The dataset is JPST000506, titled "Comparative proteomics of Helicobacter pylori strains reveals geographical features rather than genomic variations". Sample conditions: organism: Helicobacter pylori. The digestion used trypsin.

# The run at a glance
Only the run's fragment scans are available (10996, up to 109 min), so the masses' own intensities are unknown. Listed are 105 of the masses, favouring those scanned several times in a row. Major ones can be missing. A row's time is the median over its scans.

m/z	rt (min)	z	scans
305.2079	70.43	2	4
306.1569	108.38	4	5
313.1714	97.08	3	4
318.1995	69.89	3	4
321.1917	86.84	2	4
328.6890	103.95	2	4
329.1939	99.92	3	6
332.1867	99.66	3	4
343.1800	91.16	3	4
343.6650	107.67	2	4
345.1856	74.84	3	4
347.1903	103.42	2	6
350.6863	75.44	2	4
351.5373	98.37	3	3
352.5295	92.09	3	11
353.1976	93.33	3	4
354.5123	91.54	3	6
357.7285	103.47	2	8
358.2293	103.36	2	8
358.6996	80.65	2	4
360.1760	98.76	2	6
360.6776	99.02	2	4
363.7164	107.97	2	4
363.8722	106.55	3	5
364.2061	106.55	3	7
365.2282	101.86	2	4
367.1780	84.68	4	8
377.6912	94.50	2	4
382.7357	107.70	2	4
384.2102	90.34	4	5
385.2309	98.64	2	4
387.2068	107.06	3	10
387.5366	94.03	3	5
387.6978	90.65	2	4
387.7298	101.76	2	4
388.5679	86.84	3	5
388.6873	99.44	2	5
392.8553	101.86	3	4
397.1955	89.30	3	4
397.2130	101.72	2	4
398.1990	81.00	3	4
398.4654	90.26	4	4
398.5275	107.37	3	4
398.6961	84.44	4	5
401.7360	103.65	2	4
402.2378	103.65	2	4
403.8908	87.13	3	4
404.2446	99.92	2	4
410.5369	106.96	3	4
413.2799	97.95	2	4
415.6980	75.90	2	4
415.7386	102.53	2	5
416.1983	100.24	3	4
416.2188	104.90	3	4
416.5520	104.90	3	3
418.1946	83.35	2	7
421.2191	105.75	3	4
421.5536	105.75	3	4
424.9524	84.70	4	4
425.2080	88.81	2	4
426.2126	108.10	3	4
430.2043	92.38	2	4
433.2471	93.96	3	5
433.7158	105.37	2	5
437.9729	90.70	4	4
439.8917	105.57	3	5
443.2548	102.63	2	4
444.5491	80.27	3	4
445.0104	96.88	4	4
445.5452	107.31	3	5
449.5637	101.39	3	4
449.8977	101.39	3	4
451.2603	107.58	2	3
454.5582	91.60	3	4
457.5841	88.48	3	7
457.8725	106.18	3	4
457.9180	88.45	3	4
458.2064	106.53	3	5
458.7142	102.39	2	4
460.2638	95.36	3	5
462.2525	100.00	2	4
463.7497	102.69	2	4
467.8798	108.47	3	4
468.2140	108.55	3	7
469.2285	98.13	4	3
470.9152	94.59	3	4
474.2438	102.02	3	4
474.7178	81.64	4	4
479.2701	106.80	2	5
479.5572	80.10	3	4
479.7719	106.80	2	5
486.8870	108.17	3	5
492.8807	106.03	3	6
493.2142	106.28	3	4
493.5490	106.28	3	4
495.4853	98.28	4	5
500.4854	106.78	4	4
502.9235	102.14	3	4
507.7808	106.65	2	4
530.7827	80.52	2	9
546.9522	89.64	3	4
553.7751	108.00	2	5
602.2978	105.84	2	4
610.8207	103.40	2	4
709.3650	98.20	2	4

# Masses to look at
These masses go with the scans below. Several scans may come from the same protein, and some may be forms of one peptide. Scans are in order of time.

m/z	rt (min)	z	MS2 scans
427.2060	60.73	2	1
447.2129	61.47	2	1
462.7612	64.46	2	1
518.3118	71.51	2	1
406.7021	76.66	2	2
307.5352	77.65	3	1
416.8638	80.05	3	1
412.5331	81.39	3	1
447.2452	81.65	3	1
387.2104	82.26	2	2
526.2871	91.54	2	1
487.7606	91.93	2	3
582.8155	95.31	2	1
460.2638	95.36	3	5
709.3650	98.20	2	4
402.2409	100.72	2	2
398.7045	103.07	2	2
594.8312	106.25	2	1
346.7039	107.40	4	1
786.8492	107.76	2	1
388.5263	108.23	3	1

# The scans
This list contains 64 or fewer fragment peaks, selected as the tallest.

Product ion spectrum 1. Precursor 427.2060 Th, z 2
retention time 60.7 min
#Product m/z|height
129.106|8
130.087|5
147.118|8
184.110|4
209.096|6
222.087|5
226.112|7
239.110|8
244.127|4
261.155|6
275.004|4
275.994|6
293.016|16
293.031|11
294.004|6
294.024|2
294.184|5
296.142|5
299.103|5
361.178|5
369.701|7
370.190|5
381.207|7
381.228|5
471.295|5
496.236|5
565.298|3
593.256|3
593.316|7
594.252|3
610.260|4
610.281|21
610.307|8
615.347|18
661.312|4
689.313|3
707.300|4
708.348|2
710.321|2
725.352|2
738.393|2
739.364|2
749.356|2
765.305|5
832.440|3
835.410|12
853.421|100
Candidate: DKNDSFK (98%)
Protein: a variant or close relative of Citrate synthase (gltA, P56062)
Assigned peaks:
y5	610.281
y3	381.207
y6-17^2	361.178
y2	294.184
y1-17	130.087
y4	496.236
b6	707.300
b2	244.127
y5-17	593.256

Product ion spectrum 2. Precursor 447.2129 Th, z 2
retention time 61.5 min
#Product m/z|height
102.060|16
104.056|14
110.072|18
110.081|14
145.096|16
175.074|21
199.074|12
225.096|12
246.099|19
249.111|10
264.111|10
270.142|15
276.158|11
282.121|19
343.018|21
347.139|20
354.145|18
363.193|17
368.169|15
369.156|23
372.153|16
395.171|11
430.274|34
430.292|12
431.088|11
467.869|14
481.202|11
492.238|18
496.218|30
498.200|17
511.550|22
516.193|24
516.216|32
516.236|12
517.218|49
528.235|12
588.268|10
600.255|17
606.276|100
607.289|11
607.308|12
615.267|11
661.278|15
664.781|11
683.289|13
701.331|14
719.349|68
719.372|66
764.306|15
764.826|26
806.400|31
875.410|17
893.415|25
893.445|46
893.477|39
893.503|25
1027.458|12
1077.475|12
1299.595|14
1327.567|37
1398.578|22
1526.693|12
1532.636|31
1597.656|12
Candidate: SSLNESEK (99%)
Protein: YbhB/YbcL family Raf kinase inhibitor-like protein (HGK51_01135, A0ABD7CAT9)
Assigned peaks:
y5	606.276
y6	719.372
y7	806.400
b2	175.074
y4	492.238
y3	363.193
b3-18	270.142
y2	276.158
y5-18	588.268

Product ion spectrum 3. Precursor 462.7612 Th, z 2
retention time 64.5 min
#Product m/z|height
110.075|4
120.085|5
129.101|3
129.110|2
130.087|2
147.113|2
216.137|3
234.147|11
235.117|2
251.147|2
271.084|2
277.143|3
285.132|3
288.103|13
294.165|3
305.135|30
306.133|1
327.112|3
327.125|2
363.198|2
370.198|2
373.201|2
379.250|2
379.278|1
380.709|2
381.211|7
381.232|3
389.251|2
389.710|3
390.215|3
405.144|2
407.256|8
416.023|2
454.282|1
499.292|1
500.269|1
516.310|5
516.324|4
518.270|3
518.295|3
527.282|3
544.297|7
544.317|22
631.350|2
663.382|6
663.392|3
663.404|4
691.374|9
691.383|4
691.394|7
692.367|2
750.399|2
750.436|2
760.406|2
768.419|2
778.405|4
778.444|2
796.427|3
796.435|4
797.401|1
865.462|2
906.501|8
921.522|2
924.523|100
Candidate: RHLHFSK (99%)
Protein: Dipeptide transport system ATP-binding protein (dppF, A0A238GU56)
Assigned peaks:
p	924.523
b4	544.317
y2	234.147
b3	407.256
y3	381.211
a5	663.382
b5	691.383
b6	778.405
b4-17	527.282
b2	294.165
b2-17	277.143
y1-18	129.101
y2-18	216.137
b6^2	389.710
y4	518.270
y3-18	363.198
y6-18	750.399
y6	768.419
y5	631.350
y1	147.113
a3	379.250
b6-18	760.406
y1-17	130.087
b6-18^2	380.709
y4-18	500.269

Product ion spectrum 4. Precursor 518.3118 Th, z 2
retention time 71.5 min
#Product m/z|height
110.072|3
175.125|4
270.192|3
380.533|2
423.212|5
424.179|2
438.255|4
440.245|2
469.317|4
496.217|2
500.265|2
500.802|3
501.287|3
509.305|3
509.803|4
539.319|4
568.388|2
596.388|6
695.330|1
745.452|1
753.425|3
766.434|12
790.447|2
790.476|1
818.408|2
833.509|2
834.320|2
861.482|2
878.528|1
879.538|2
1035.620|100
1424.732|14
Candidate: LRGGIVH[Carbamidomethyl]AR (40%)
Protein: Acetone carboxylase subunit alpha (F7209_03990, A0ABD6HIV7), if the peptide is right
Assigned peaks:
p	1035.620
y7	766.434
b6	596.388
y3-17	423.212
p-17^2	509.803
b2	270.192
Imm-H	110.072
p-18^2	509.305
y3	440.245
b7	790.476

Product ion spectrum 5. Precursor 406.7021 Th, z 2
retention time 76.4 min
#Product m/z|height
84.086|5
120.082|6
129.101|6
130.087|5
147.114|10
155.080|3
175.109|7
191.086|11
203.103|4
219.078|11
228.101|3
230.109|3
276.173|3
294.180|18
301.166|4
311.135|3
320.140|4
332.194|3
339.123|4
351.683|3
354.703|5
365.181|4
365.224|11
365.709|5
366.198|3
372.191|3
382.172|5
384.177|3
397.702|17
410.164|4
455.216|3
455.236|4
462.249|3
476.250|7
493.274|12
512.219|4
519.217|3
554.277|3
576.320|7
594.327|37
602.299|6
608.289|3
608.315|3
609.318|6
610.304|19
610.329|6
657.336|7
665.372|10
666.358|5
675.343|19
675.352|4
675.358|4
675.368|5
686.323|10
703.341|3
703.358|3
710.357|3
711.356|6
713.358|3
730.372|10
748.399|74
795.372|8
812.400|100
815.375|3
Candidate: M[Oxidation]ATQAFK (99%)
Protein: Putative beta-lactamase HcpD (hcpD, O24968)
Assigned peaks:
p	812.400
y5	594.327
y2	294.180
p-18^2	397.702
y4	493.274
a2	191.086
b2	219.078
y3	365.224
y6	665.372
y1	147.114
y4-17	476.250
y5-18	576.320
Imm-F	120.082
y1-18	129.101
y1-17	130.087
b2-64	155.080
y2-18	276.173
b5	519.217
int. ATQA	372.191

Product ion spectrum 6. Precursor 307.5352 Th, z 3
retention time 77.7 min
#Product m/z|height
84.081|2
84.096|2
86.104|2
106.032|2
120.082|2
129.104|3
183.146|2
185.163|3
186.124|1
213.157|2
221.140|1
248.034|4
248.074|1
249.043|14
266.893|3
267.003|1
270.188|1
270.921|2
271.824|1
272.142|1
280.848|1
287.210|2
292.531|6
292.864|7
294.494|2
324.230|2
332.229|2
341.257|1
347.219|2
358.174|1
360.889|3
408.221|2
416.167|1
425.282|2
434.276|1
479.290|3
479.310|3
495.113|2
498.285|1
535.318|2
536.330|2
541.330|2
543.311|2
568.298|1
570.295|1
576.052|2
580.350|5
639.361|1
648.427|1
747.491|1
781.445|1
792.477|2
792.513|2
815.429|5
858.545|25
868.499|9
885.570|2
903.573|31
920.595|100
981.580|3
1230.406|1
Candidate: KVITFK[Carbamidomethyl]K (25%); or KVITFKK[Carbamidomethyl] (15%)
Protein: Large ribosomal subunit protein bL21 (rplU, P56046), if the peptide is right
Assigned peaks, assuming the first:
p	920.595
y4	580.350
y1-18	129.104
y3	479.290
b3-17	324.230
Imm-F	120.082
Imm-K-17	84.081
y2	332.229
b4-17	425.282
y6	792.513
y5^2	347.219
b3	341.257

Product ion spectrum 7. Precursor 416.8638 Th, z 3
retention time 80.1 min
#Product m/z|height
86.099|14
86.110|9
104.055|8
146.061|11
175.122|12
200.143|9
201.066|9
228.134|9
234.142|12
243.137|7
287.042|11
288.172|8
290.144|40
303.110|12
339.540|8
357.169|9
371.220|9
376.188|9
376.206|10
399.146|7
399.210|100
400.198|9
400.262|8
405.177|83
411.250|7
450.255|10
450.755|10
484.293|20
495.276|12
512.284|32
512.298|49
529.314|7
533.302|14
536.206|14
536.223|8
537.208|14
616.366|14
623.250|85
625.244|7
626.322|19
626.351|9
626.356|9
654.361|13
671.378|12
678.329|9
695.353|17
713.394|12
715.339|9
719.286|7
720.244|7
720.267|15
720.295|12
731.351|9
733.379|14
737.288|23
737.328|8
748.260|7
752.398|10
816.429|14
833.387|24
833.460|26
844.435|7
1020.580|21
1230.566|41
Candidate: [Carbamidomethyl]-RGQINSMDDR (70%)
Protein: Elongation factor G (fusA, P56002), if the peptide is right
Assigned peaks:
b3	399.210
y5	623.250
y3	405.177
b4	512.298
y2	290.144
y6	737.288
b6-18	695.353
y6-17	720.267
y4	536.206
Imm-L/I	86.099
y1	175.122
b4-17	495.276
int. IN	228.134
a3	371.220
Imm-M	104.055
y6-18	719.286

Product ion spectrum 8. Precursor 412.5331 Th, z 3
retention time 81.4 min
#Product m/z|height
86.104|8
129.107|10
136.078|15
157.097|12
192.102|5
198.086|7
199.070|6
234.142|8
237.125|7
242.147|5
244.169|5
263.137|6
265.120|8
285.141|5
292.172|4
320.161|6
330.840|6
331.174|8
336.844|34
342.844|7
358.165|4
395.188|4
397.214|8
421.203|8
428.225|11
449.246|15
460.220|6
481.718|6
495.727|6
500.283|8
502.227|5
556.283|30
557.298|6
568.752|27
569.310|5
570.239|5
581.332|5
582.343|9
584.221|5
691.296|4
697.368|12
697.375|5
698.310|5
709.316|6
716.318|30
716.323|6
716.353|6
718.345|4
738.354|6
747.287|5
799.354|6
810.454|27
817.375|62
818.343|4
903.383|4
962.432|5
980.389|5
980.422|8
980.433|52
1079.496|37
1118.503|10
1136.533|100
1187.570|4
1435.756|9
Candidate: VGVYTC[Carbamidomethyl]GAH[Carbamidomethyl]SK (90%)
Protein: Cytosol aminopeptidase (pepA, O25294)
Assigned peaks:
y10	1136.533
y7	817.375
y9	1079.496
y5	556.283
y6	716.318
y10^2	568.752
Imm-Y	136.078
b2	157.097
y3	428.225
y10-18	1118.503
y2	234.142
y8	980.422
int. YT	265.120
int. YT-28	237.125
int. GVY	320.161
y7-18	799.354
int. VY	263.137
y8-18^2	481.718
y8-18	962.432
y6-18	698.310

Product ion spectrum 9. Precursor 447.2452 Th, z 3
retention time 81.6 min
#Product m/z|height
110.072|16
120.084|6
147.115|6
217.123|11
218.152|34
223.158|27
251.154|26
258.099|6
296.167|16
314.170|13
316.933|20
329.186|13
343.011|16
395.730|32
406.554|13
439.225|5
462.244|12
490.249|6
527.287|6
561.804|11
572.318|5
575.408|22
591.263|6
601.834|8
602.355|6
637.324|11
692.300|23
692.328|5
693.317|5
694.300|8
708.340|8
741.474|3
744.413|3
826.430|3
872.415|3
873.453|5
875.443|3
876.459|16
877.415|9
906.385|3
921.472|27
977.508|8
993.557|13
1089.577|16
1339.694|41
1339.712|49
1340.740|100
Candidate: HILVK[Carbamidomethyl]TEDEAK (80%)
Protein: Putative peptidyl-prolyl cis-trans isomerase HP_0175 (HP_0175, P56112) (or a close relative), if the peptide is right
Assigned peaks:
y2	218.152
a2	223.158
b2	251.154
y6	692.300
Imm-H	110.072
y9	1089.577
y3-18	329.186
b9^2	561.804
y7	877.415
y10^2	601.834
y5	591.263
y1	147.115
y7^2	439.225

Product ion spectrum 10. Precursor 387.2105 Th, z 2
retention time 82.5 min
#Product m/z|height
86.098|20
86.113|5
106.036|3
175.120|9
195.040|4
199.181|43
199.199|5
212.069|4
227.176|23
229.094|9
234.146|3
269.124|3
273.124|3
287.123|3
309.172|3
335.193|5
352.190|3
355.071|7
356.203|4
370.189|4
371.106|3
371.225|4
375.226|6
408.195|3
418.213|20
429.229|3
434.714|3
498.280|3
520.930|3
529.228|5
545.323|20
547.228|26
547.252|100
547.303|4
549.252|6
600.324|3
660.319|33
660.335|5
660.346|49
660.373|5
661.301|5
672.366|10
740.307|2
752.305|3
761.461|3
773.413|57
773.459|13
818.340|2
Candidate: NNPLTSK (65%)
Protein: Chemotaxis protein CheV1 (cheV1, O24864), if the peptide is right
Assigned peaks:
p	773.413
y5	545.323
Imm-L/I	86.098
b2	229.094
y3	335.193
b2-17	212.069
y2	234.146

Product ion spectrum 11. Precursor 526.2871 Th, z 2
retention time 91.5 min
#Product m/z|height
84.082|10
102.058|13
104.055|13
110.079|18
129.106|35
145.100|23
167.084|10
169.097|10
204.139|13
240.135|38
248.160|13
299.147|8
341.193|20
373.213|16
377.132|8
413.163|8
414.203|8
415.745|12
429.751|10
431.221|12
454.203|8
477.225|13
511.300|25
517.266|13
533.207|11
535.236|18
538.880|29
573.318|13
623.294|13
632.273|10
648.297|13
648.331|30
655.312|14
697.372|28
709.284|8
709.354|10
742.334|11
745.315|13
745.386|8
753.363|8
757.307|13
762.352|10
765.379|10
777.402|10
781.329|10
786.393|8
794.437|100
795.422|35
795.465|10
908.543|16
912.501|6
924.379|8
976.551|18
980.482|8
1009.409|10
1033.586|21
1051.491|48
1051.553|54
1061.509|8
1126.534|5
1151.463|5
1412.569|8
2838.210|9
Candidate: unassigned

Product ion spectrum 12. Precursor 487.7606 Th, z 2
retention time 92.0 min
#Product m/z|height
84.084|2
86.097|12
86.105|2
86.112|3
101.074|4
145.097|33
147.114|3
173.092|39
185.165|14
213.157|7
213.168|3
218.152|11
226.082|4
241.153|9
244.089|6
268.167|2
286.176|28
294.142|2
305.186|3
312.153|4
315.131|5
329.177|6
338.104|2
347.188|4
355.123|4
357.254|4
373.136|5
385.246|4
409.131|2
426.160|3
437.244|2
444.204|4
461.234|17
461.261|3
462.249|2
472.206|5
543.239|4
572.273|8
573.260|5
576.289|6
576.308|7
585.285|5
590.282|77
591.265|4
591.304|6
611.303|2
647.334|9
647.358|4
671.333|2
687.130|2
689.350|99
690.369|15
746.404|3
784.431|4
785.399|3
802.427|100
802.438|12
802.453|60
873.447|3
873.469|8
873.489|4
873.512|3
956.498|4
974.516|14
Candidate: TALVENEAK (99%)
Protein: Putative peptidyl-prolyl cis-trans isomerase HP_0175 (HP_0175, P56112) (or a close relative)
Assigned peaks:
y7	802.427
y6	689.350
y5	590.282
b2	173.092
a2	145.097
b3	286.176
y4	461.234
p	974.516
Imm-L/I	86.097
y2	218.152
y8	873.469
y5-18	572.273
y3-18	329.177
int. VENE	472.206
int. ENE	373.136
y5-17	573.260
int. NEA	315.131
int. ENE-18	355.123
y3	347.188
y4-17	444.204
b4	385.246
y7-18	784.431
y7-17	785.399
y1	147.114
y6-18	671.333
b6-17	611.303
b3-18	268.167
y8^2	437.244

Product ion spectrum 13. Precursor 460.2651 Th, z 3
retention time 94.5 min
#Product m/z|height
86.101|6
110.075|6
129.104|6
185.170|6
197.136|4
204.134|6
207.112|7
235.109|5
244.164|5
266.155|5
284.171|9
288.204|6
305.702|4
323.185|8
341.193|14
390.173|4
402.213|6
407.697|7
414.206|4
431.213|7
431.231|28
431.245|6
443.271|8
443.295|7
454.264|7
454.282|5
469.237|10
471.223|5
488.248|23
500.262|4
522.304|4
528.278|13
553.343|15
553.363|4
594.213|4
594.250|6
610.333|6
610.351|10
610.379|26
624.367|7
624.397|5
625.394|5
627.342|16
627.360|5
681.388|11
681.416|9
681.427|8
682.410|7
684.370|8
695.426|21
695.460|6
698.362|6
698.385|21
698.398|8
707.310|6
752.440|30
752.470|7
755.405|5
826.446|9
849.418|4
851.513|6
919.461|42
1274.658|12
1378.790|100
Candidate: KGSSAPVAAGVIH[Carbamidomethyl]K (45%); or KGSSAPVAAGVIHK[Carbamidomethyl] (25%)
Protein: Ribosome-binding ATPase YchF (ychF, A0A1Q9J8R5), if the peptide is right
Assigned peaks, assuming the first:
p	1378.790
y7	752.440
b5	431.231
y5	610.379
b8	698.385
b7	627.342
y4	553.343
y2	341.193
b6	528.278
y6	681.416
b10	826.446
y2-18	323.185
b5-18^2	207.112
p-18^3	454.264
y8	851.513
y1-18	129.104
y3	454.282
b5-17	414.206

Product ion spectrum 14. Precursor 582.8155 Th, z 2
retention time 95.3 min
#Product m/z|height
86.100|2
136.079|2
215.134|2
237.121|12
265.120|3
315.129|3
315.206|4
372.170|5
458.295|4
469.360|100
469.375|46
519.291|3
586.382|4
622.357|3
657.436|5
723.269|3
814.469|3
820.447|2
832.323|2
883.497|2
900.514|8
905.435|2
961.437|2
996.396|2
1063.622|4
Candidate: TYDQAKPTIK (99%)
Protein: a variant or close relative of Putative peptidyl-prolyl cis-trans isomerase HP_0175 (HP_0175, P56112)
Assigned peaks:
a2	237.121
y8	900.514
y6	657.436
y4	458.295
y5	586.382
b2	265.120
Imm-Y	136.079
y8-17	883.497
b8	905.435

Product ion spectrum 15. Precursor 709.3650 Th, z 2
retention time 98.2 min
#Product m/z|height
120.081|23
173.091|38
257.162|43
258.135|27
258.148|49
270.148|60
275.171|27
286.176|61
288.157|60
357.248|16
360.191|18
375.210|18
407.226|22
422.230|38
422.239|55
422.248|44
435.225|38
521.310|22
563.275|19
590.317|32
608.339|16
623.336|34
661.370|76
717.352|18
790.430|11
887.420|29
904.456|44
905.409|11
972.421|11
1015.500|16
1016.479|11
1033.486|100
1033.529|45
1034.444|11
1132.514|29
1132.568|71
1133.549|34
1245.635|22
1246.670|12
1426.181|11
Candidate: TALVENEAK[Carbamidomethyl]TER (40%); or TALVENEAKTE[Carbamidomethyl]R (30%)
Protein: a variant or close relative of Putative peptidyl-prolyl cis-trans isomerase HP_0175 (HP_0175, P56112), if the peptide is right
Assigned peaks, assuming the first:
y8	1033.486
y5	661.370
y9	1132.568
b3	286.176
y7	904.456
int. AK[Carbamidomethyl]	257.162
b2	173.091
y10^2	623.336
y4	590.317
y7-17	887.420
y10	1245.635
y8-18	1015.500
y8-17	1016.479

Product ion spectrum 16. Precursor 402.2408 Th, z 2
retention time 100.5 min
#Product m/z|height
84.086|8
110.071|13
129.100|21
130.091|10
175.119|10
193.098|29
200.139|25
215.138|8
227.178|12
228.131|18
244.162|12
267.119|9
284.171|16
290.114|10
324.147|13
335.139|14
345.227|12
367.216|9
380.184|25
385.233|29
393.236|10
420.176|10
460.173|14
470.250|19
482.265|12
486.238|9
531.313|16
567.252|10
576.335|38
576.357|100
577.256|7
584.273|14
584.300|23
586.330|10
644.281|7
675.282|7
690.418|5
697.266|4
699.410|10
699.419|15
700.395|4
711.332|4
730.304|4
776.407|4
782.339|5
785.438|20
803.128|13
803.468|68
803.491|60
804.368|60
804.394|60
Candidate: no reliable match

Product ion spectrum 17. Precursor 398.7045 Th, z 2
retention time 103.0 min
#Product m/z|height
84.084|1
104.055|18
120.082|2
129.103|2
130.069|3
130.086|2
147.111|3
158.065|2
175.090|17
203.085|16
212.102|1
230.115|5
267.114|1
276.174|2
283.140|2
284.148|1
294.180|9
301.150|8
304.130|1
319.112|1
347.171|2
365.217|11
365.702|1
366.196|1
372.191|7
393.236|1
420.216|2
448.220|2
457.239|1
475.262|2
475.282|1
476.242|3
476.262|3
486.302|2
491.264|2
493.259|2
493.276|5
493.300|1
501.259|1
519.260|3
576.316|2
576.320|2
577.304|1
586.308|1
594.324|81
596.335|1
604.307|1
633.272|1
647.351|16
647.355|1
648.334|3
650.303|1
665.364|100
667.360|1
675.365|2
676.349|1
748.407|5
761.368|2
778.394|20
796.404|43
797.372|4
Compared with scan 5, the neutral mass is about 16.00 Da lighter. The peaks in common include scan 5's y1, y2, y3, y4, y5 and y6. Shifted by that mass: scan 5's b2 to 203.085.
Candidate: MATQAFK (99%)
Protein: Putative beta-lactamase HcpD (hcpD, O24968)
Assigned peaks:
y6	665.364
y5	594.324
p	796.404
Imm-M	104.055
a2	175.090
y6-18	647.351
b2	203.085
y3	365.217
y2	294.180
int. ATQ	301.150
int. TQ	230.115
y4	493.276
y1	147.111
y4-17	476.242
y6-17	648.334
int. ATQ-18	283.140
y1-18	129.103
y4-18	475.262
y5-18	576.316
int. TQAF	448.220
Imm-F	120.082
y1-17	130.086
int. QAF	347.171
b3	304.130
b6	650.303
b6-17	633.272
y5-17	577.304
int. TQ-18	212.102

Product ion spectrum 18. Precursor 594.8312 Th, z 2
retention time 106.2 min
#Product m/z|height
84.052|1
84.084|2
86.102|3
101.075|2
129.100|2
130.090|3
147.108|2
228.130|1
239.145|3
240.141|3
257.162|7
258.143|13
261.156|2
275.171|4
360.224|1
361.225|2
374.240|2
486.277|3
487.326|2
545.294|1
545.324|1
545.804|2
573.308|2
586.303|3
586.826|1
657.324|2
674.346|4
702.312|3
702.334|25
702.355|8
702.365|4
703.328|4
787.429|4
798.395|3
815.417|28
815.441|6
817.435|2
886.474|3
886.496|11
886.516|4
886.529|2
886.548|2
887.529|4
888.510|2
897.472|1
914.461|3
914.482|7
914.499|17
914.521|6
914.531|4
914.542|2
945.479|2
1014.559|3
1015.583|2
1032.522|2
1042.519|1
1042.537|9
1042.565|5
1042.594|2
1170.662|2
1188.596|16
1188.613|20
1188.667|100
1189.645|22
Candidate: RVTESELVQK (99%)
Protein: CDP-diacylglycerol pyrophosphatase (cdh, Q48248)
Assigned peaks:
p	1188.667
b7	815.417
b6	702.334
b8	914.499
y2-17	258.143
y2-18	257.162
b9	1042.565
a6	674.346
y2	275.171
y9-18	1014.559
b7-17	798.395
b4	486.277
b5	573.308
y3	374.240
y4	487.326
b8-17	897.472

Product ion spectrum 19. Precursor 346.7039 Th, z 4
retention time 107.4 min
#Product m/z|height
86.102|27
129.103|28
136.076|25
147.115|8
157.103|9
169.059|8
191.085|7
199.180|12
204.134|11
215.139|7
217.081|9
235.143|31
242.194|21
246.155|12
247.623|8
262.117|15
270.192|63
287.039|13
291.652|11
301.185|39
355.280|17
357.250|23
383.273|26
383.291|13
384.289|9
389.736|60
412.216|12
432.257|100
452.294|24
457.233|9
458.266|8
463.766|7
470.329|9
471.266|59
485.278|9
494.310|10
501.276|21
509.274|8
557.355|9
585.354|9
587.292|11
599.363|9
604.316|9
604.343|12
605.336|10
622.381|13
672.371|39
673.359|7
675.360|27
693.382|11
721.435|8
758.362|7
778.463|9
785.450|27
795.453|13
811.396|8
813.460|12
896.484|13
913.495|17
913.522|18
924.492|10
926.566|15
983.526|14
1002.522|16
Candidate: RIISEIDKQPK[Carbamidomethyl] (30%)
Protein: Putative peptidyl-prolyl cis-trans isomerase HP_0175 (HP_0175, P56112) (or a close relative), if the peptide is right
Assigned peaks:
b2	270.192
y2	301.185
y5	672.371
y6	785.450
b3	383.273
b4-18	452.294
a2	242.194
y8^2	501.276
a3	355.280
y8-18	983.526
y7-18	896.484
y3-17	412.216
y1	204.134
y10-18^2	605.336
b5	599.363

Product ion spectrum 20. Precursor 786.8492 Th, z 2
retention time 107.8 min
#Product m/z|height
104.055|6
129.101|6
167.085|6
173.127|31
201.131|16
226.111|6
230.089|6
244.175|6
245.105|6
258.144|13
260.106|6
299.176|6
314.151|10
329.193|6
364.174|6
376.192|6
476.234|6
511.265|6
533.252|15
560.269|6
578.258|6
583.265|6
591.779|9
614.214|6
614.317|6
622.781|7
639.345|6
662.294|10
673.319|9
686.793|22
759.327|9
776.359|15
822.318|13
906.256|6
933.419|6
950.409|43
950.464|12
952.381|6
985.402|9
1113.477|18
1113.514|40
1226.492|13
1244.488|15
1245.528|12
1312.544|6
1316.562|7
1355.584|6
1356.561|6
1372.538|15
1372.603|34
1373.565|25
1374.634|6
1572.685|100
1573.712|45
Candidate: TVGAMYSSNERDDK (90%)
Protein: DEAD/DEAH box helicase (EC574_01380, A0A438ZMB3)
Assigned peaks:
p	1572.685
y8	950.409
y12	1372.603
a2	173.127
y12^2	686.793
y9	1113.477
y6	776.359
b3	258.144
y10-18	1226.492
y6-17	759.327
Imm-M	104.055
y1-18	129.101
int. GAM	260.106

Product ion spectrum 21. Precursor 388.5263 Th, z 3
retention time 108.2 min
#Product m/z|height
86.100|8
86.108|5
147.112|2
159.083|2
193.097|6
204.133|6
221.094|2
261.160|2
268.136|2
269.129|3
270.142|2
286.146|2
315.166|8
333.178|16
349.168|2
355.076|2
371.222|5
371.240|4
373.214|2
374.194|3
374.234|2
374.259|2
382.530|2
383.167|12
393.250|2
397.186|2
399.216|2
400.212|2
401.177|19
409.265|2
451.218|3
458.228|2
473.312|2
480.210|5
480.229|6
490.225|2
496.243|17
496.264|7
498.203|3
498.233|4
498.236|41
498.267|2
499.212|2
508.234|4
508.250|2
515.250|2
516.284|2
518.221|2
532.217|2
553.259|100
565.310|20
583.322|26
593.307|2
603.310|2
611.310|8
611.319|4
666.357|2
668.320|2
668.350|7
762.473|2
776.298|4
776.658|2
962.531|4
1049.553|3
Candidate: ERDPIGYEK[Carbamidomethyl] (55%); or ERDPIGYE[Carbamidomethyl]K (15%)
Protein: Acetone carboxylase subunit alpha (F7209_03990, A0ABD6HIV7), if the peptide is right
Assigned peaks, assuming the first:
y4	553.259
a5	583.322
b3	401.177
y3	496.243
y2	333.178
b3-18	383.167
y2-18	315.166
y1	204.133
b4-18	480.229
int. GY-28	193.097
b4	498.233
b5	611.319
b2-17	269.129
int. GY	221.094
p-18^3	382.530
y5	666.357
b2	286.146
b2-18	268.136
b5-18	593.307

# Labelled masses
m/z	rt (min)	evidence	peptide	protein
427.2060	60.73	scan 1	DKNDSFK	a variant or close relative of gltA
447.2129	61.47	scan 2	SSLNESEK	YbhB/YbcL family Raf kinase inhibitor-like protein (A0ABD7CAT9)
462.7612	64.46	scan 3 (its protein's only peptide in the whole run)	RHLHFSK	dppF (rests on one peptide)
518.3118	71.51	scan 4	LRGGIVH[Carbamidomethyl]AR (only a guess)	Acetone carboxylase subunit alpha (A0ABD6HIV7), if the peptide is right
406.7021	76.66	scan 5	M[Oxidation]ATQAFK	hcpD
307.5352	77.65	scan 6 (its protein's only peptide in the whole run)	KVITFK[Carbamidomethyl]K (only a guess)	rplU, if the peptide is right (rests on one peptide)
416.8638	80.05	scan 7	[Carbamidomethyl]-RGQINSMDDR (uncertain)	fusA, if the peptide is right
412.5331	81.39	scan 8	VGVYTC[Carbamidomethyl]GAH[Carbamidomethyl]SK	pepA
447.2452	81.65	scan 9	HILVK[Carbamidomethyl]TEDEAK (uncertain)	HP_0175 (or a close relative), if the peptide is right
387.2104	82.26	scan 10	NNPLTSK (uncertain)	cheV1, if the peptide is right
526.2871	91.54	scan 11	no label	-
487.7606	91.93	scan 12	TALVENEAK	HP_0175 (or a close relative)
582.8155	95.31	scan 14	TYDQAKPTIK	a variant or close relative of HP_0175
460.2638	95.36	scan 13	KGSSAPVAAGVIH[Carbamidomethyl]K (only a guess)	ychF, if the peptide is right
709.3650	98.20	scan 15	TALVENEAK[Carbamidomethyl]TER (only a guess)	a variant or close relative of HP_0175, if the peptide is right
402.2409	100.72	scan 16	no label	-
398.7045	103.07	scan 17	MATQAFK	hcpD
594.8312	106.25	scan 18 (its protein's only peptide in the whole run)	RVTESELVQK	cdh (rests on one peptide)
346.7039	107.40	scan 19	RIISEIDKQPK[Carbamidomethyl] (only a guess)	HP_0175 (or a close relative), if the peptide is right
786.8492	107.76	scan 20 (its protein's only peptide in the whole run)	TVGAMYSSNERDDK	DEAD/DEAH box helicase (A0A438ZMB3) (rests on one peptide)
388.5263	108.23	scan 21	ERDPIGYEK[Carbamidomethyl] (uncertain)	Acetone carboxylase subunit alpha (A0ABD6HIV7), if the peptide is right

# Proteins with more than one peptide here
- Scans 12 and 14: 2 peptides of Putative peptidyl-prolyl cis-trans isomerase HP_0175 (HP_0175, P56112) or of its close relatives. Scans 9, 15 and 19 may belong here too.